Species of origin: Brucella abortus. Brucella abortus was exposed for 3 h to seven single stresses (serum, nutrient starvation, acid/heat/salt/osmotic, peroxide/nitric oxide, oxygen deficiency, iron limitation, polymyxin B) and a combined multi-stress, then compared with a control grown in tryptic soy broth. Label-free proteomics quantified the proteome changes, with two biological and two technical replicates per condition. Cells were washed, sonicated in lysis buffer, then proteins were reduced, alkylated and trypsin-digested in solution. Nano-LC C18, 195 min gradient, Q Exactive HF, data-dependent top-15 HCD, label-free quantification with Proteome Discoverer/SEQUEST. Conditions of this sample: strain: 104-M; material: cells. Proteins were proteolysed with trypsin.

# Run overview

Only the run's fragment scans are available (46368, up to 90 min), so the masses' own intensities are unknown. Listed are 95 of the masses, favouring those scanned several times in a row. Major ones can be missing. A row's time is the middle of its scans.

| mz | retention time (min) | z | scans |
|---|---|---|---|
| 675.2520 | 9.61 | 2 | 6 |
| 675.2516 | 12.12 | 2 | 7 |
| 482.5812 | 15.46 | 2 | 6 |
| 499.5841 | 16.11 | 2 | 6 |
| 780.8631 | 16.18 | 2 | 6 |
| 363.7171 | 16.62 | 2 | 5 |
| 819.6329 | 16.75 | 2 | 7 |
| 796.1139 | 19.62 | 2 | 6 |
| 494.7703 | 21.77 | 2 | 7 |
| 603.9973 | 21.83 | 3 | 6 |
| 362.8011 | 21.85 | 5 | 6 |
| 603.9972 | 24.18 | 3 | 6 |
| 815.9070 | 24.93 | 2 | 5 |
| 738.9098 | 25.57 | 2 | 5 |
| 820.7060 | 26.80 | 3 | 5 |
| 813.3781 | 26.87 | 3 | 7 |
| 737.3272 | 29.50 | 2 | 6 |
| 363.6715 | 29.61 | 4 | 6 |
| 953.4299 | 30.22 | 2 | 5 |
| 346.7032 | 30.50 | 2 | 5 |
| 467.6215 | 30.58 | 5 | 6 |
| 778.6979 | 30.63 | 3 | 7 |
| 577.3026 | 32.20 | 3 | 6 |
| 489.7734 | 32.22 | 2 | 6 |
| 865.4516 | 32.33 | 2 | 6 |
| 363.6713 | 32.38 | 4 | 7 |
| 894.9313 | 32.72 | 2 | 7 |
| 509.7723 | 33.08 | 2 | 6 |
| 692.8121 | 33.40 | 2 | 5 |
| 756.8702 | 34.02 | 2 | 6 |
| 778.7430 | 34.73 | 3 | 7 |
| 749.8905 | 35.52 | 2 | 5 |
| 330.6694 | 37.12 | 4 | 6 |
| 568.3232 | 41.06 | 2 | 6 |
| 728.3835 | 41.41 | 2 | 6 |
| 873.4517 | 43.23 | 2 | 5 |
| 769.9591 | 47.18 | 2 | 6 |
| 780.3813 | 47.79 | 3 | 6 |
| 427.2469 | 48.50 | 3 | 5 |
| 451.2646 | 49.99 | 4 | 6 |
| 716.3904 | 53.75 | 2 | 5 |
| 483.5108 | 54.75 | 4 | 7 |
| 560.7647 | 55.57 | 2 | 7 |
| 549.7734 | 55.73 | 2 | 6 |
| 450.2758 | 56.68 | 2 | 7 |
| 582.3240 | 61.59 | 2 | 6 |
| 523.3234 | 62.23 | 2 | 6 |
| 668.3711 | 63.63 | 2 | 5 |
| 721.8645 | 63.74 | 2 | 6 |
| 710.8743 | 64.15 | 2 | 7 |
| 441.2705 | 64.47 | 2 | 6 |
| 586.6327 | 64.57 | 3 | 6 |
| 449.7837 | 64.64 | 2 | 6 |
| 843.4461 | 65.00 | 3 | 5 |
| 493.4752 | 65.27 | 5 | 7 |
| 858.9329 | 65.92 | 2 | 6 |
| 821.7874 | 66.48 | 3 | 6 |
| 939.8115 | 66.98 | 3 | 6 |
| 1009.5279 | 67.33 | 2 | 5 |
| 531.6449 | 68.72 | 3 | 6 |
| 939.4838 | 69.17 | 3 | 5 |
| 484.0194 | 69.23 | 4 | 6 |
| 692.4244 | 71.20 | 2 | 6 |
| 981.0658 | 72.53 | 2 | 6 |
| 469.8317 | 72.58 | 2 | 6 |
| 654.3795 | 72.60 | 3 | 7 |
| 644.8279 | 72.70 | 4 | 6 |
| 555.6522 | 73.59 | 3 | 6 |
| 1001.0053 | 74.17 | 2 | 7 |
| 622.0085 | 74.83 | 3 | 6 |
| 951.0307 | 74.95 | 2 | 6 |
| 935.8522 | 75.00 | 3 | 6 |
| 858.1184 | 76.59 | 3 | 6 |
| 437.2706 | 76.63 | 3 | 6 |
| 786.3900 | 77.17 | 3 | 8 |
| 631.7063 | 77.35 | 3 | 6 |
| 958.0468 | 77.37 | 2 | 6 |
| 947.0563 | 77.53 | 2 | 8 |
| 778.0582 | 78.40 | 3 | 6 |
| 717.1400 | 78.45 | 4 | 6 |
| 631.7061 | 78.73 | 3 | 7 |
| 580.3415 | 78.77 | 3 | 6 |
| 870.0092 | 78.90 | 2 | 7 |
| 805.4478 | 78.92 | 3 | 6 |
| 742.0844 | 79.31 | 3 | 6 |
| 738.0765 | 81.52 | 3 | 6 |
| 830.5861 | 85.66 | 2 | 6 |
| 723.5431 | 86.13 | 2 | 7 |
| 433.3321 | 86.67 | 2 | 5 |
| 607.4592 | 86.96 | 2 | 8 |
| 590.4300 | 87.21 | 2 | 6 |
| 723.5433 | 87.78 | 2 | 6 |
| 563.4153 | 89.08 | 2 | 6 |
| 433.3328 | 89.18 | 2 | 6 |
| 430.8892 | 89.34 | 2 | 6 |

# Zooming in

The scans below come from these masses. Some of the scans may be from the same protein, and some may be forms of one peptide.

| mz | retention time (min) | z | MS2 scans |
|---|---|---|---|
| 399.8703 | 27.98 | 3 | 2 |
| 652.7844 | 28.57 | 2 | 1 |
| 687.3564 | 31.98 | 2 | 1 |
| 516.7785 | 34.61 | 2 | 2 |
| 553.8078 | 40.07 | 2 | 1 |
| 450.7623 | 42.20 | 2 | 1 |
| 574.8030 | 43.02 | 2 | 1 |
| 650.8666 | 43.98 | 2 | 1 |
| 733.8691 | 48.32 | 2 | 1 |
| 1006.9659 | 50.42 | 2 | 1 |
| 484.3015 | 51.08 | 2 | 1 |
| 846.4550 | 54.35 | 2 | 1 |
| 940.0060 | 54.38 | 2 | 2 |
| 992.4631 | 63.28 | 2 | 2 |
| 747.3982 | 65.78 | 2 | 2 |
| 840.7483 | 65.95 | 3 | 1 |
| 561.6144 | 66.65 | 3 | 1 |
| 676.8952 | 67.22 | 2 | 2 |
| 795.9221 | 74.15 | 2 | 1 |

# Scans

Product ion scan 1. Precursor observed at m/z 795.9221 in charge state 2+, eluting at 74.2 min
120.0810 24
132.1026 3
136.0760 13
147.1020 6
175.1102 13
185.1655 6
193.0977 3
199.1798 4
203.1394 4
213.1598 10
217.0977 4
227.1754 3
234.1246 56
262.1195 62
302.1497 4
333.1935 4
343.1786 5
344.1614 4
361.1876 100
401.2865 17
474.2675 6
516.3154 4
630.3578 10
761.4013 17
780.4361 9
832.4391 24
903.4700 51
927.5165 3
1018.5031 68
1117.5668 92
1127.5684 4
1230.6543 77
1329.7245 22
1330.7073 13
Candidates, best first:
1) NFVIVDAAMNDLIR (very high, 99%)
Protein: Diaminopimelate decarboxylase (lysA, Q57AS1)
Annotation:
120.0810 24 imm(F)
132.1026 3 unknown
136.0760 13 unknown
147.1020 6 unknown
175.1102 13 unknown
185.1655 6 VI-CO internal
193.0977 3 unknown
199.1798 4 LI-CO internal
203.1394 4 unknown
213.1598 10 VI internal
217.0977 4 unknown
227.1754 3 LI internal
234.1246 56 a2
262.1195 62 b2
302.1497 4 unknown
333.1935 4 a3
343.1786 5 b3-H2O
344.1614 4 b3-NH3
361.1876 100 b3
401.2865 17 y3
474.2675 6 b4
516.3154 4 y4
630.3578 10 y5
761.4013 17 y6
780.4361 9 unknown
832.4391 24 y7
903.4700 51 y8
927.5165 3 unknown
1018.5031 68 y9
1117.5668 92 y10
1127.5684 4 unknown
1230.6543 77 y11
1329.7245 22 y12
1330.7073 13 unknown

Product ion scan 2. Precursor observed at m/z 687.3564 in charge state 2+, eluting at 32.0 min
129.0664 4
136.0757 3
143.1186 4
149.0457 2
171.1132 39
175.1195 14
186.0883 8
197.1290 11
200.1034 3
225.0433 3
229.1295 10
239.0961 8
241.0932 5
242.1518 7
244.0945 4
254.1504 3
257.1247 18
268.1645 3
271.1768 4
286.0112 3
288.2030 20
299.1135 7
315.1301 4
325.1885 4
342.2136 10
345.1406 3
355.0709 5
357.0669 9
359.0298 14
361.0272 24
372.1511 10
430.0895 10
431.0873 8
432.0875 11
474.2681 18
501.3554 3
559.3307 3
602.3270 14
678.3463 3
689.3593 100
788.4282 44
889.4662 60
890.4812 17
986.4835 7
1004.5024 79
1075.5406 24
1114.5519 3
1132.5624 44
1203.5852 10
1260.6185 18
Candidates, best first:
1) LGAGADTVSQGEIR (very high, 99%)
Protein: Diaminopimelate decarboxylase (lysA, Q57AS1)
Annotation:
129.0664 4 GA internal
136.0757 3 unknown
143.1186 4 a2
149.0457 2 unknown
171.1132 39 b2
175.1195 14 y1
186.0883 8 QG internal
197.1290 11 unknown
200.1034 3 AGA internal
225.0433 3 unknown
229.1295 10 unknown
239.0961 8 unknown
241.0932 5 unknown
242.1518 7 b3
244.0945 4 GAD internal
254.1504 3 unknown
257.1247 18 GAGA internal
268.1645 3 unknown
271.1768 4 y2-NH3
286.0112 3 unknown
288.2030 20 y2
299.1135 7 unknown
315.1301 4 QGE internal
325.1885 4 unknown
342.2136 10 unknown
345.1406 3 GADT internal
355.0709 5 unknown
357.0669 9 unknown
359.0298 14 unknown
361.0272 24 unknown
372.1511 10 unknown
430.0895 10 unknown
431.0873 8 unknown
432.0875 11 unknown
474.2681 18 y4
501.3554 3 unknown
559.3307 3 unknown
602.3270 14 y5
678.3463 3 p-H2O++
689.3593 100 y6
788.4282 44 y7
889.4662 60 unknown
890.4812 17 unknown
986.4835 7 y9-H2O
1004.5024 79 y9
1075.5406 24 y10
1114.5519 3 y11-H2O
1132.5624 44 y11
1203.5852 10 unknown
1260.6185 18 y13

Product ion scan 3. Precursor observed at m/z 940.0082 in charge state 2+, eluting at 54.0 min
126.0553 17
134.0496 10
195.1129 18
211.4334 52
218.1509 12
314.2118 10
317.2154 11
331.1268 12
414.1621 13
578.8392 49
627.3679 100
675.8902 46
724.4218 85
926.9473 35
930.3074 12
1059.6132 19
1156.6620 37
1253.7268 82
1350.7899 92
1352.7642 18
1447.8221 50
Candidates, best first:
1) TDNTPPPPPVAYAQIVAK (high, 90%)
Protein: Diaminopimelate decarboxylase (lysA, Q57AS1)
Annotation:
126.0553 17 unknown
134.0496 10 unknown
195.1129 18 PP internal
211.4334 52 unknown
218.1509 12 y2
314.2118 10 unknown
317.2154 11 y3
331.1268 12 b3
414.1621 13 b4-H2O
578.8392 49 y11++
627.3679 100 y12++
675.8902 46 y13++
724.4218 85 y14++
926.9473 35 unknown
930.3074 12 unknown
1059.6132 19 y10
1156.6620 37 y11
1253.7268 82 y12
1350.7899 92 y13
1352.7642 18 unknown
1447.8221 50 y14

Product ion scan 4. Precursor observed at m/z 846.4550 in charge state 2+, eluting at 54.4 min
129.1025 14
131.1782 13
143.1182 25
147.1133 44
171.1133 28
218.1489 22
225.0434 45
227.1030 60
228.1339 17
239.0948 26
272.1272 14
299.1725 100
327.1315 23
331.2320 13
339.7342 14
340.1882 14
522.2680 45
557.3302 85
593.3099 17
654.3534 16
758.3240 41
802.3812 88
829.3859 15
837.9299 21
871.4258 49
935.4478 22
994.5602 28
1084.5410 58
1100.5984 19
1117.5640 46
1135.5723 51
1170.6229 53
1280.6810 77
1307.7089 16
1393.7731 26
Candidates, best first:
1) N(deam)GVLHAENVSLPEIAK (very high, 98%)
Protein: Diaminopimelate decarboxylase (lysA, Q57AS1)
Annotation:
129.1025 14 y1-H2O
131.1782 13 unknown
143.1182 25 unknown
147.1133 44 y1
171.1133 28 unknown
218.1489 22 y2
225.0434 45 unknown
227.1030 60 unknown
228.1339 17 unknown
239.0948 26 unknown
272.1272 14 b3
299.1725 100 unknown
327.1315 23 unknown
331.2320 13 y3
339.7342 14 unknown
340.1882 14 LPE internal
522.2680 45 b5
557.3302 85 y5
593.3099 17 b6
654.3534 16 y12++
758.3240 41 unknown
802.3812 88 unknown
829.3859 15 unknown
837.9299 21 p-NH3++
871.4258 49 unknown
935.4478 22 b9
994.5602 28 unknown
1084.5410 58 unknown
1100.5984 19 unknown
1117.5640 46 b11-H2O
1135.5723 51 b11
1170.6229 53 y11
1280.6810 77 unknown
1307.7089 16 y12
1393.7731 26 unknown

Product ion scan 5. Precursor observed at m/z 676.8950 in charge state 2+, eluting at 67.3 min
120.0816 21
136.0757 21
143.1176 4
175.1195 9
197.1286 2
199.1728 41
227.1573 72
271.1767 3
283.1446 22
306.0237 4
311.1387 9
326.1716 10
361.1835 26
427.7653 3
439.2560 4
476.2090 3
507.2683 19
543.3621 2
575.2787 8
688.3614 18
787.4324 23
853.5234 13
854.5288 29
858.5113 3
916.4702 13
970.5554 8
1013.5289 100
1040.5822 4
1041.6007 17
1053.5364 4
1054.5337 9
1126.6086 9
Candidates, best first:
1) LLIPEVLVDGER (very high, 99%)
Protein: Diaminopimelate decarboxylase (lysA, Q57AS1)
Annotation:
120.0816 21 unknown
136.0757 21 unknown
143.1176 4 unknown
175.1195 9 y1
197.1286 2 unknown
199.1728 41 unknown
227.1573 72 unknown
271.1767 3 unknown
283.1446 22 unknown
306.0237 4 unknown
311.1387 9 unknown
326.1716 10 PEV internal
361.1835 26 y3
427.7653 3 unknown
439.2560 4 IPEV internal
476.2090 3 y4
507.2683 19 y9++
543.3621 2 unknown
575.2787 8 y5
688.3614 18 y6
787.4324 23 y7
853.5234 13 unknown
854.5288 29 unknown
858.5113 3 unknown
916.4702 13 y8
970.5554 8 unknown
1013.5289 100 y9
1040.5822 4 unknown
1041.6007 17 unknown
1053.5364 4 unknown
1054.5337 9 unknown
1126.6086 9 y10

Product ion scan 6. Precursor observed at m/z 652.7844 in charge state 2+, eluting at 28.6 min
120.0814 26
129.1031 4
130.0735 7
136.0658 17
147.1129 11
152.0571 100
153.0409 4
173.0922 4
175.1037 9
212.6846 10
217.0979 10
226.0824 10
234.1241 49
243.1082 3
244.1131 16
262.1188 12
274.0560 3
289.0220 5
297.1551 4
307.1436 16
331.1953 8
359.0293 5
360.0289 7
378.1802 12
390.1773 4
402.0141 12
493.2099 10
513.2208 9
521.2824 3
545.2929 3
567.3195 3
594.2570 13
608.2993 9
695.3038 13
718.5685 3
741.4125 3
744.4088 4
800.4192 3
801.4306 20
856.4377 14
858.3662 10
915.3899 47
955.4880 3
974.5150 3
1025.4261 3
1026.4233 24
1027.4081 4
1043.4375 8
Candidates, best first:
1) NFQGYTTDAC(cam)K (very high, 99%)
Protein: Coproporphyrinogen-III oxidase (hemN-2, Q576D0)
Annotation:
120.0814 26 imm(F)
129.1031 4 y1-H2O
130.0735 7 unknown
136.0658 17 unknown
147.1129 11 y1
152.0571 100 unknown
153.0409 4 unknown
173.0922 4 unknown
175.1037 9 unknown
212.6846 10 unknown
217.0979 10 unknown
226.0824 10 unknown
234.1241 49 a2
243.1082 3 unknown
244.1131 16 unknown
262.1188 12 b2
274.0560 3 unknown
289.0220 5 unknown
297.1551 4 unknown
307.1436 16 y2
331.1953 8 unknown
359.0293 5 unknown
360.0289 7 unknown
378.1802 12 y3
390.1773 4 b3
402.0141 12 unknown
493.2099 10 y4
513.2208 9 y9-H2O++
521.2824 3 unknown
545.2929 3 unknown
567.3195 3 unknown
594.2570 13 y5
608.2993 9 unknown
695.3038 13 y6
718.5685 3 unknown
741.4125 3 unknown
744.4088 4 unknown
800.4192 3 unknown
801.4306 20 unknown
856.4377 14 unknown
858.3662 10 y7
915.3899 47 y8
955.4880 3 unknown
974.5150 3 unknown
1025.4261 3 unknown
1026.4233 24 y9-NH3
1027.4081 4 unknown
1043.4375 8 y9

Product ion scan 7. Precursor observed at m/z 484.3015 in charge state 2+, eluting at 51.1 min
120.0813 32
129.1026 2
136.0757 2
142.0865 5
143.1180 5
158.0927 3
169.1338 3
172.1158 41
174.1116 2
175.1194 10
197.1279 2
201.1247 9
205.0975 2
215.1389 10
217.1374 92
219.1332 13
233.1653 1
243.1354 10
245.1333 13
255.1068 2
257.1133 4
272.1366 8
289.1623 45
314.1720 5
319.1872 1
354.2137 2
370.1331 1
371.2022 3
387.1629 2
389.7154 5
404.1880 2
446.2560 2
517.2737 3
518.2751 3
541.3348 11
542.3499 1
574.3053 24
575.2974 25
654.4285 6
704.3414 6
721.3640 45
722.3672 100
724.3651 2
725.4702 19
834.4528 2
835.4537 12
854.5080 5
Candidates, best first:
1) LEALGLPVR (high, 90%)
Protein: Adenine phosphoribosyltransferase (apt, Q57BX7)
Annotation:
120.0813 32 unknown
129.1026 2 unknown
136.0757 2 unknown
142.0865 5 unknown
143.1180 5 unknown
158.0927 3 y1-NH3
169.1338 3 unknown
172.1158 41 unknown
174.1116 2 unknown
175.1194 10 y1
197.1279 2 unknown
201.1247 9 unknown
205.0975 2 unknown
215.1389 10 a2
217.1374 92 unknown
219.1332 13 unknown
233.1653 1 unknown
243.1354 10 b2
245.1333 13 unknown
255.1068 2 unknown
257.1133 4 unknown
272.1366 8 unknown
289.1623 45 unknown
314.1720 5 b3
319.1872 1 unknown
354.2137 2 y3-NH3
370.1331 1 unknown
371.2022 3 unknown
387.1629 2 unknown
389.7154 5 unknown
404.1880 2 unknown
446.2560 2 unknown
517.2737 3 unknown
518.2751 3 unknown
541.3348 11 unknown
542.3499 1 unknown
574.3053 24 unknown
575.2974 25 unknown
654.4285 6 y6
704.3414 6 unknown
721.3640 45 unknown
722.3672 100 unknown
724.3651 2 unknown
725.4702 19 y7
834.4528 2 unknown
835.4537 12 unknown
854.5080 5 y8
Another precursor seems to contribute: MIFGLDNR, charge 2, m/z 483.25; its peaks: b2 245.1333, y2 289.1623, y3 404.1880, y4 517.2737, y6 721.3640, y7 834.4528

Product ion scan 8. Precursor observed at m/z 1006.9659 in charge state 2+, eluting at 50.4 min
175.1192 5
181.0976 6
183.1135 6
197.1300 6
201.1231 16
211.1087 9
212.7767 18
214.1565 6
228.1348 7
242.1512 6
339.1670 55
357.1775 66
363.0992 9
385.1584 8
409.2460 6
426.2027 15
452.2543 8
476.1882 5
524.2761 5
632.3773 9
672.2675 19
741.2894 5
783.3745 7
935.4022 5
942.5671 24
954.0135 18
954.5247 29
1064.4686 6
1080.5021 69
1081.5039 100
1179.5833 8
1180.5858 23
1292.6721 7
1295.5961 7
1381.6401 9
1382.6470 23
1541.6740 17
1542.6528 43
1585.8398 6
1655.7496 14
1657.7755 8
Candidates, best first: no reliable match

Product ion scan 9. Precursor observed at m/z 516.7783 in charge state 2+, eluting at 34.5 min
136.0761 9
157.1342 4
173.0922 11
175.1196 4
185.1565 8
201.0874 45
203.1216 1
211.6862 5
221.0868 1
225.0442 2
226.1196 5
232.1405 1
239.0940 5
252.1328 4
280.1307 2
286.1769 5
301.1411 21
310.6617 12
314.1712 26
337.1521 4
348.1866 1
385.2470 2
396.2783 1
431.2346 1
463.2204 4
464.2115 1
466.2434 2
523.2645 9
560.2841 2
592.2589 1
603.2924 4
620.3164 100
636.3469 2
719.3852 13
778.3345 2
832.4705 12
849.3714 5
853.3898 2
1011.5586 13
Candidates, best first:
1) AEIVPGAYGR (very high, 99%)
Protein: Coproporphyrinogen-III oxidase (hemN-2, Q576D0)
Annotation:
136.0761 9 imm(Y)
157.1342 4 unknown
173.0922 11 a2
175.1196 4 y1
185.1565 8 unknown
201.0874 45 b2
203.1216 1 unknown
211.6862 5 unknown
221.0868 1 unknown
225.0442 2 unknown
226.1196 5 PGA internal
232.1405 1 y2
239.0940 5 unknown
252.1328 4 unknown
280.1307 2 unknown
286.1769 5 a3
301.1411 21 unknown
310.6617 12 y6++
314.1712 26 b3
337.1521 4 unknown
348.1866 1 unknown
385.2470 2 unknown
396.2783 1 unknown
431.2346 1 unknown
463.2204 4 unknown
464.2115 1 unknown
466.2434 2 y4
523.2645 9 y5
560.2841 2 unknown
592.2589 1 unknown
603.2924 4 y6-NH3
620.3164 100 y6
636.3469 2 unknown
719.3852 13 y7
778.3345 2 unknown
832.4705 12 y8
849.3714 5 unknown
853.3898 2 unknown
1011.5586 13 unknown
Another precursor seems to contribute: ALAWEDGSGK, charge 2, m/z 517.25; its peaks: y4 348.1866, y6 592.2589, y7 778.3345, y8 849.3714

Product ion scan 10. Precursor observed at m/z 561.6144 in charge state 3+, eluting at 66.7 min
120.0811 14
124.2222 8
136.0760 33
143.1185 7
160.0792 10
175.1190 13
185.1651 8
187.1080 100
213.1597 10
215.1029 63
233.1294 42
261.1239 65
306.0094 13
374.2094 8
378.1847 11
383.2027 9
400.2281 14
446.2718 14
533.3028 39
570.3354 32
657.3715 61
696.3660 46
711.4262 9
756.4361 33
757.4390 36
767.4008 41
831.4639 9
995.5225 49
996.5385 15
Candidates, best first:
1) MTPEMAAALAYSGITR (high, 90%)
Protein: Coproporphyrinogen-III oxidase (hemN-2, Q576D0)
Annotation:
120.0811 14 unknown
124.2222 8 unknown
136.0760 33 imm(Y)
143.1185 7 unknown
160.0792 10 unknown
175.1190 13 y1
185.1651 8 unknown
187.1080 100 unknown
213.1597 10 unknown
215.1029 63 unknown
233.1294 42 unknown
261.1239 65 unknown
306.0094 13 unknown
374.2094 8 unknown
378.1847 11 unknown
383.2027 9 unknown
400.2281 14 unknown
446.2718 14 y4
533.3028 39 y5
570.3354 32 unknown
657.3715 61 unknown
696.3660 46 y6
711.4262 9 unknown
756.4361 33 unknown
757.4390 36 unknown
767.4008 41 y7
831.4639 9 unknown
995.5225 49 unknown
996.5385 15 unknown

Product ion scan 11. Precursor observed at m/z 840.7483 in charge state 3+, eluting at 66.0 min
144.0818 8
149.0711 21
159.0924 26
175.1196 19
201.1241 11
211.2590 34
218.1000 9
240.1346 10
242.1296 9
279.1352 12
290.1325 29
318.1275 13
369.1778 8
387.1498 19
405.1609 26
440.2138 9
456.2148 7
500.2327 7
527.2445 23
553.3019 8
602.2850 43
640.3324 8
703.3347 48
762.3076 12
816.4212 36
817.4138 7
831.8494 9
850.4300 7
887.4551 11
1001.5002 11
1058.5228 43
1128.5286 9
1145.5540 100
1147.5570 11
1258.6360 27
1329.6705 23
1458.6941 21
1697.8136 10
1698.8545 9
Candidates, best first: no reliable match

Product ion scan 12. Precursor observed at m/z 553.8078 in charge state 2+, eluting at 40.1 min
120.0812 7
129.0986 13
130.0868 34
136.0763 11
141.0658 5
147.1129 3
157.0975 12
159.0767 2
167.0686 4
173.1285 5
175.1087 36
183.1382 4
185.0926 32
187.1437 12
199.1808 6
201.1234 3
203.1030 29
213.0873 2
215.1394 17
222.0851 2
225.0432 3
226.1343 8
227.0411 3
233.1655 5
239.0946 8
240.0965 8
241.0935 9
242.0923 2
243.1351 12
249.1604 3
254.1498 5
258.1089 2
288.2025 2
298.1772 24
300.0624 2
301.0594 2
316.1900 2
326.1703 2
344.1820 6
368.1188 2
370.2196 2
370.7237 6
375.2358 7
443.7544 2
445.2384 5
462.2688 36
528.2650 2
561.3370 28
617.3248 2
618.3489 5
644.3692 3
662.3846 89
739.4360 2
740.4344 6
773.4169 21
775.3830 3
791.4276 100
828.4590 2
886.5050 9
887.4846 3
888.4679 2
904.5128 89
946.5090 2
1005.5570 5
Candidates, best first:
1) TTLETVSSLR (very high, 99%)
Protein: Coproporphyrinogen-III oxidase (hemN-2, Q576D0)
Annotation:
120.0812 7 unknown
129.0986 13 unknown
130.0868 34 unknown
136.0763 11 unknown
141.0658 5 unknown
147.1129 3 unknown
157.0975 12 unknown
159.0767 2 unknown
167.0686 4 unknown
173.1285 5 TV-CO internal
175.1087 36 a2
183.1382 4 unknown
185.0926 32 b2-H2O
187.1437 12 TL-CO internal
199.1808 6 unknown
201.1234 3 TV internal
203.1030 29 b2
213.0873 2 unknown
215.1394 17 TL internal
222.0851 2 unknown
225.0432 3 unknown
226.1343 8 unknown
227.0411 3 unknown
233.1655 5 unknown
239.0946 8 unknown
240.0965 8 unknown
241.0935 9 unknown
242.0923 2 unknown
243.1351 12 LE internal
249.1604 3 unknown
254.1498 5 unknown
258.1089 2 unknown
288.2025 2 y2
298.1772 24 b3-H2O
300.0624 2 unknown
301.0594 2 unknown
316.1900 2 b3
326.1703 2 TLE-H2O internal
344.1820 6 TLE internal
368.1188 2 unknown
370.2196 2 unknown
370.7237 6 unknown
375.2358 7 y3
443.7544 2 y8-H2O++
445.2384 5 y4-NH3
462.2688 36 y4
528.2650 2 b5-H2O
561.3370 28 y5
617.3248 2 unknown
618.3489 5 unknown
644.3692 3 y6-H2O
662.3846 89 y6
739.4360 2 unknown
740.4344 6 unknown
773.4169 21 y7-H2O
775.3830 3 unknown
791.4276 100 y7
828.4590 2 unknown
886.5050 9 y8-H2O
887.4846 3 y8-NH3
888.4679 2 unknown
904.5128 89 y8
946.5090 2 unknown
1005.5570 5 y9

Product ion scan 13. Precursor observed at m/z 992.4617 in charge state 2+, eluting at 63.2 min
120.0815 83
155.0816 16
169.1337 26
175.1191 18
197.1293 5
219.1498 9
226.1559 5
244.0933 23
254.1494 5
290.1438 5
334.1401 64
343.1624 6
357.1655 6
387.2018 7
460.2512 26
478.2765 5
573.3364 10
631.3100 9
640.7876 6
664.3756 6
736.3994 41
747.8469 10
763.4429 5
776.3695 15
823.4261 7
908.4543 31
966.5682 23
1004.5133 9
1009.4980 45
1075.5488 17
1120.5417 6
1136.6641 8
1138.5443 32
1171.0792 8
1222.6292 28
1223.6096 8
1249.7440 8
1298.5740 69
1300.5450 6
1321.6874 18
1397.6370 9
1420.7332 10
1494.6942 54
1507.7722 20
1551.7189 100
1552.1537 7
Candidates, best first:
1) ADFVGPVC(cam)ETGDYLGLDR (very high, 99%)
Protein: Diaminopimelate decarboxylase (lysA, Q57AS1)
Annotation:
120.0815 83 imm(F)
155.0816 16 GP internal
169.1337 26 PV-CO internal
175.1191 18 y1
197.1293 5 PV internal
219.1498 9 unknown
226.1559 5 unknown
244.0933 23 unknown
254.1494 5 VGP internal
290.1438 5 y2
334.1401 64 b3
343.1624 6 unknown
357.1655 6 unknown
387.2018 7 unknown
460.2512 26 y4
478.2765 5 unknown
573.3364 10 y5
631.3100 9 unknown
640.7876 6 y11-H2O++
664.3756 6 unknown
736.3994 41 y6
747.8469 10 y13++
763.4429 5 unknown
776.3695 15 y14++
823.4261 7 unknown
908.4543 31 y8
966.5682 23 unknown
1004.5133 9 unknown
1009.4980 45 y9
1075.5488 17 unknown
1120.5417 6 y10-H2O
1136.6641 8 unknown
1138.5443 32 y10
1171.0792 8 unknown
1222.6292 28 unknown
1223.6096 8 unknown
1249.7440 8 unknown
1298.5740 69 y11
1300.5450 6 unknown
1321.6874 18 unknown
1397.6370 9 y12
1420.7332 10 unknown
1494.6942 54 y13
1507.7722 20 unknown
1551.7189 100 y14
1552.1537 7 unknown

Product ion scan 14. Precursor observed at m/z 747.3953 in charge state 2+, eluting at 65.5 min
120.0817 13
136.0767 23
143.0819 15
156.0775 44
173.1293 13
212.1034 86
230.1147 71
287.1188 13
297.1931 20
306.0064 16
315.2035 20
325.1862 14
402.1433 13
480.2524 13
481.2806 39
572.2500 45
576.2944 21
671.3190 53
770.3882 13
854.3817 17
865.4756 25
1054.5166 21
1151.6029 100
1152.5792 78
Candidates, best first:
1) AASLPGLNVVGIDMH (very high, 99%)
Protein: Diaminopimelate decarboxylase (lysA, Q57AS1)
Annotation:
120.0817 13 unknown
136.0767 23 unknown
143.0819 15 b2
156.0775 44 y1
173.1293 13 unknown
212.1034 86 b3-H2O
230.1147 71 b3
287.1188 13 y2
297.1931 20 unknown
306.0064 16 unknown
315.2035 20 unknown
325.1862 14 b4-H2O
402.1433 13 y3
480.2524 13 unknown
481.2806 39 PGLNV internal
572.2500 45 y5
576.2944 21 y11++
671.3190 53 y6
770.3882 13 y7
854.3817 17 unknown
865.4756 25 unknown
1054.5166 21 unknown
1151.6029 100 y11
1152.5792 78 unknown

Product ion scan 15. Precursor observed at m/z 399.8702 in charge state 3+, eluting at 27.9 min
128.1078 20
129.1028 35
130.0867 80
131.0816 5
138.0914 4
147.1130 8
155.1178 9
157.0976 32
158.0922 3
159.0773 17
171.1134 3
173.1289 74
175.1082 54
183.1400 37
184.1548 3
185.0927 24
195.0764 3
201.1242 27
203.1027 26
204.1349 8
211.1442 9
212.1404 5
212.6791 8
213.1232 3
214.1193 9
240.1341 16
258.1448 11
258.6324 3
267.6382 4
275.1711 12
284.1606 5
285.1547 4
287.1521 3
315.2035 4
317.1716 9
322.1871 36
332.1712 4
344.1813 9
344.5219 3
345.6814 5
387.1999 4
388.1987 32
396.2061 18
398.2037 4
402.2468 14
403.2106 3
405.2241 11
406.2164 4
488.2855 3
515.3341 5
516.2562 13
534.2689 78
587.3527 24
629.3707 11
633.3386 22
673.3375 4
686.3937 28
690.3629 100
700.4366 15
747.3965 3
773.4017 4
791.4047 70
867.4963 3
Candidates, best first: none found

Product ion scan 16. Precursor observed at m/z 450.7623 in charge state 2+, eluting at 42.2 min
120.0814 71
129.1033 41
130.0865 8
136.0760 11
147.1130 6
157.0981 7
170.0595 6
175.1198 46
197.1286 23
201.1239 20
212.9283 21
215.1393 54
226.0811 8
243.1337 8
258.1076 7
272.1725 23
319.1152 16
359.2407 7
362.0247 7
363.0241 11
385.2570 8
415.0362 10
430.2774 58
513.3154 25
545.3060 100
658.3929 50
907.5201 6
Candidates, best first:
1) ELIDAAIR (very high, 99%)
Protein: HTH-type transcriptional regulator BetI (betI, Q57EH9)
Annotation:
120.0814 71 unknown
129.1033 41 unknown
130.0865 8 unknown
136.0760 11 unknown
147.1130 6 unknown
157.0981 7 unknown
170.0595 6 unknown
175.1198 46 y1
197.1286 23 unknown
201.1239 20 unknown
212.9283 21 unknown
215.1393 54 a2
226.0811 8 unknown
243.1337 8 b2
258.1076 7 DAA internal
272.1725 23 unknown
319.1152 16 unknown
359.2407 7 y3
362.0247 7 unknown
363.0241 11 unknown
385.2570 8 unknown
415.0362 10 unknown
430.2774 58 y4
513.3154 25 unknown
545.3060 100 y5
658.3929 50 y6
907.5201 6 unknown

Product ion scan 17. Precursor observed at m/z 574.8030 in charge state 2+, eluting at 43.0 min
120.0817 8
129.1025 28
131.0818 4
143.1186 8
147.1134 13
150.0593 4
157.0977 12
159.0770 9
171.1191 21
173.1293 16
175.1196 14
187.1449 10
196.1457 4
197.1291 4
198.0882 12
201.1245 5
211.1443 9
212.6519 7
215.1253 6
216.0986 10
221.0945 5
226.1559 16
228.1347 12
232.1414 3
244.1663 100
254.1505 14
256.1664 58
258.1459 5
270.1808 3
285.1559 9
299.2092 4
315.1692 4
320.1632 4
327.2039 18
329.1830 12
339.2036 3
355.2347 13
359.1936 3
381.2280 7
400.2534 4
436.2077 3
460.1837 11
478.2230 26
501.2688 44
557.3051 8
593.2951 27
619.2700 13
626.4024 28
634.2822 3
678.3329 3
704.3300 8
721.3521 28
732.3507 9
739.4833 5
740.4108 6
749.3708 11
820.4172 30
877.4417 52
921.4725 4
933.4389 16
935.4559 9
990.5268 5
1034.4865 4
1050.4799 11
Candidates, best first:
1) ASLGVQSFDPK (very high, 99%)
Protein: Coproporphyrinogen-III oxidase (hemN-2, Q576D0)
Annotation:
120.0817 8 imm(F)
129.1025 28 y1-H2O
131.0818 4 a2
143.1186 8 unknown
147.1134 13 y1
150.0593 4 unknown
157.0977 12 unknown
159.0770 9 b2
171.1191 21 unknown
173.1293 16 unknown
175.1196 14 unknown
187.1449 10 unknown
196.1457 4 unknown
197.1291 4 unknown
198.0882 12 unknown
201.1245 5 unknown
211.1443 9 unknown
212.6519 7 unknown
215.1253 6 unknown
216.0986 10 unknown
221.0945 5 unknown
226.1559 16 y2-H2O
228.1347 12 unknown
232.1414 3 unknown
244.1663 100 y2
254.1505 14 b3-H2O
256.1664 58 unknown
258.1459 5 SLG internal
270.1808 3 LGV internal
285.1559 9 GVQ internal
299.2092 4 unknown
315.1692 4 VQS internal
320.1632 4 unknown
327.2039 18 unknown
329.1830 12 b4
339.2036 3 unknown
355.2347 13 unknown
359.1936 3 y3
381.2280 7 unknown
400.2534 4 unknown
436.2077 3 unknown
460.1837 11 unknown
478.2230 26 unknown
501.2688 44 unknown
557.3051 8 unknown
593.2951 27 y5
619.2700 13 unknown
626.4024 28 unknown
634.2822 3 unknown
678.3329 3 unknown
704.3300 8 y6-NH3
721.3521 28 y6
732.3507 9 unknown
739.4833 5 unknown
740.4108 6 unknown
749.3708 11 unknown
820.4172 30 y7
877.4417 52 y8
921.4725 4 unknown
933.4389 16 unknown
935.4559 9 unknown
990.5268 5 y9
1034.4865 4 unknown
1050.4799 11 unknown

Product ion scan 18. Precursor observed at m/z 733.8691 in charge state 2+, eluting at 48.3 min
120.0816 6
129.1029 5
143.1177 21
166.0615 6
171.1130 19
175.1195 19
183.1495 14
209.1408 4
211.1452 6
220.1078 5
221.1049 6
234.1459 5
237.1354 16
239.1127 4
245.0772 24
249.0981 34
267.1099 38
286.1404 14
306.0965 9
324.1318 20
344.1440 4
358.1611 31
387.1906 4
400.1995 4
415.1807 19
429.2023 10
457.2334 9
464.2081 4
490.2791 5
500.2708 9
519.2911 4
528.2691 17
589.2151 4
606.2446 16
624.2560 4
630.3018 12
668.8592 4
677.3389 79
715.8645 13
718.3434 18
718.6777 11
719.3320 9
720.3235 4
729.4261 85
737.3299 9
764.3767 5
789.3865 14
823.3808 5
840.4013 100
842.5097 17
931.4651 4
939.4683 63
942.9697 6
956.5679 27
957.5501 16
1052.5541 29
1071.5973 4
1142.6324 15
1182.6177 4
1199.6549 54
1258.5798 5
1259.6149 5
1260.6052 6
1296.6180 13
Candidates, best first:
1) AVDELVYPYAGNR (very high, 99%)
Protein: Adenine phosphoribosyltransferase (apt, Q57BX7)
Annotation:
120.0816 6 unknown
129.1029 5 unknown
143.1177 21 a2
166.0615 6 unknown
171.1130 19 b2
175.1195 19 y1
183.1495 14 unknown
209.1408 4 unknown
211.1452 6 unknown
220.1078 5 unknown
221.1049 6 unknown
234.1459 5 unknown
237.1354 16 unknown
239.1127 4 unknown
245.0772 24 unknown
249.0981 34 unknown
267.1099 38 unknown
286.1404 14 b3
306.0965 9 unknown
324.1318 20 unknown
344.1440 4 VDE internal
358.1611 31 DEL internal
387.1906 4 a4
400.1995 4 y4-NH3
415.1807 19 b4
429.2023 10 unknown
457.2334 9 VDEL internal
464.2081 4 unknown
490.2791 5 unknown
500.2708 9 a5
519.2911 4 unknown
528.2691 17 b5
589.2151 4 unknown
606.2446 16 unknown
624.2560 4 unknown
630.3018 12 unknown
668.8592 4 unknown
677.3389 79 y6
715.8645 13 unknown
718.3434 18 unknown
718.6777 11 unknown
719.3320 9 unknown
720.3235 4 unknown
729.4261 85 unknown
737.3299 9 unknown
764.3767 5 unknown
789.3865 14 unknown
823.3808 5 y7-NH3
840.4013 100 y7
842.5097 17 unknown
931.4651 4 unknown
939.4683 63 y8
942.9697 6 unknown
956.5679 27 unknown
957.5501 16 unknown
1052.5541 29 y9
1071.5973 4 unknown
1142.6324 15 unknown
1182.6177 4 unknown
1199.6549 54 unknown
1258.5798 5 unknown
1259.6149 5 unknown
1260.6052 6 unknown
1296.6180 13 y11
Another precursor seems to contribute: EHGWNIPLATTAR, charge 2, m/z 733.38; its peaks: b2 267.1099, b3 324.1318, y5 519.2911, b5 624.2560, y7 729.4261, y8 842.5097, y10 1142.6324, y11 1199.6549

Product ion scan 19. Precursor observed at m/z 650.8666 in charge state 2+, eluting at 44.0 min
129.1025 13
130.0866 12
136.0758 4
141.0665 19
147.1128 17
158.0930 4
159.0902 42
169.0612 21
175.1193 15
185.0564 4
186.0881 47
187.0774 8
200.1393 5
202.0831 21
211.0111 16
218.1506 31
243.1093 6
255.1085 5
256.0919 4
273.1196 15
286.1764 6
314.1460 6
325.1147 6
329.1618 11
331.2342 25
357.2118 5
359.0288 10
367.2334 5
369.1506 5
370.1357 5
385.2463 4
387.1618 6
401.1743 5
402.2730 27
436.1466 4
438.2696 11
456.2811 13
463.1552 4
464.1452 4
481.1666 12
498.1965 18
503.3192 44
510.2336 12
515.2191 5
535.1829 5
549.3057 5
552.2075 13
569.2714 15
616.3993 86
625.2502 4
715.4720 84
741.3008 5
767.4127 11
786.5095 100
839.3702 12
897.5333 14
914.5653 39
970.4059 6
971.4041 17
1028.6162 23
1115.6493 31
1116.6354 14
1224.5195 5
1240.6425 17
Candidates, best first:
1) ANSNQAVLTALAK (very high, 99%)
Protein: Diaminopimelate decarboxylase (lysA, Q57AS1)
Annotation:
129.1025 13 y1-H2O
130.0866 12 y1-NH3
136.0758 4 unknown
141.0665 19 unknown
147.1128 17 y1
158.0930 4 a2
159.0902 42 unknown
169.0612 21 b2-NH3
175.1193 15 unknown
185.0564 4 unknown
186.0881 47 b2
187.0774 8 unknown
200.1393 5 y2-H2O
202.0831 21 NS internal
211.0111 16 unknown
218.1506 31 y2
243.1093 6 NQ internal
255.1085 5 b3-H2O
256.0919 4 b3-NH3
273.1196 15 b3
286.1764 6 LTA internal
314.1460 6 NQA internal
325.1147 6 unknown
329.1618 11 unknown
331.2342 25 y3
357.2118 5 TALA internal
359.0288 10 unknown
367.2334 5 unknown
369.1506 5 b4-H2O
370.1357 5 b4-NH3
385.2463 4 y4-NH3
387.1618 6 b4
401.1743 5 unknown
402.2730 27 y4
436.1466 4 unknown
438.2696 11 unknown
456.2811 13 unknown
463.1552 4 unknown
464.1452 4 unknown
481.1666 12 unknown
498.1965 18 b5-NH3
503.3192 44 y5
510.2336 12 unknown
515.2191 5 b5
535.1829 5 unknown
549.3057 5 unknown
552.2075 13 unknown
569.2714 15 unknown
616.3993 86 y6
625.2502 4 unknown
715.4720 84 y7
741.3008 5 unknown
767.4127 11 unknown
786.5095 100 y8
839.3702 12 unknown
897.5333 14 y9-NH3
914.5653 39 y9
970.4059 6 unknown
971.4041 17 unknown
1028.6162 23 y10
1115.6493 31 y11
1116.6354 14 unknown
1224.5195 5 unknown
1240.6425 17 unknown

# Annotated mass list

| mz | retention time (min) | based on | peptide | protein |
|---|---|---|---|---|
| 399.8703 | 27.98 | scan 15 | not assigned | - |
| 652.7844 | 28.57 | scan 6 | NFQGYTTDAC(cam)K | hemN-2 |
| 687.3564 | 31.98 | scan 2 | LGAGADTVSQGEIR | lysA |
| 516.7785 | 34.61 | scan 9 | AEIVPGAYGR | hemN-2 |
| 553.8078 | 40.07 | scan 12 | TTLETVSSLR | hemN-2 |
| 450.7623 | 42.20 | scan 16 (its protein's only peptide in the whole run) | ELIDAAIR | betI (rests on one peptide) |
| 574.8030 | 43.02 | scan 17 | ASLGVQSFDPK | hemN-2 |
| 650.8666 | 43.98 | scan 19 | ANSNQAVLTALAK | lysA |
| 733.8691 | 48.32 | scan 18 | AVDELVYPYAGNR | apt |
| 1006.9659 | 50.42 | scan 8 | not assigned | - |
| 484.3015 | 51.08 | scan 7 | LEALGLPVR | apt |
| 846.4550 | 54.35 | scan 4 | N(deam)GVLHAENVSLPEIAK | lysA |
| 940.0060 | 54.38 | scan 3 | TDNTPPPPPVAYAQIVAK | lysA |
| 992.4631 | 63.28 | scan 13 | ADFVGPVC(cam)ETGDYLGLDR | lysA |
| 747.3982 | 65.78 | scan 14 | AASLPGLNVVGIDMH | lysA |
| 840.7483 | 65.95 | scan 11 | not assigned | - |
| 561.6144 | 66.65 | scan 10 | MTPEMAAALAYSGITR | hemN-2 |
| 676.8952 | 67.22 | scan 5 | LLIPEVLVDGER | lysA |
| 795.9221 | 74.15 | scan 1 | NFVIVDAAMNDLIR | lysA |

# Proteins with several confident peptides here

- Scans 1, 2, 3, 4, 5, 13, 14 and 19: 8 peptides of Diaminopimelate decarboxylase (lysA, Q57AS1). These scans cover residues 8-23, 61-87, 185-199, 246-263, 301-314, 339-356 and 387-398 of its 421 residues.
- Scans 6, 9, 10, 12 and 17: 5 peptides of Coproporphyrinogen-III oxidase (hemN-2, Q576D0). These scans cover residues 28-37, 147-173, 186-195 and 305-315 of its 450 residues.
- Scans 7 and 18: 2 peptides of Adenine phosphoribosyltransferase (apt, Q57BX7). These scans cover residues 42-54 and 165-173 of its 181 residues.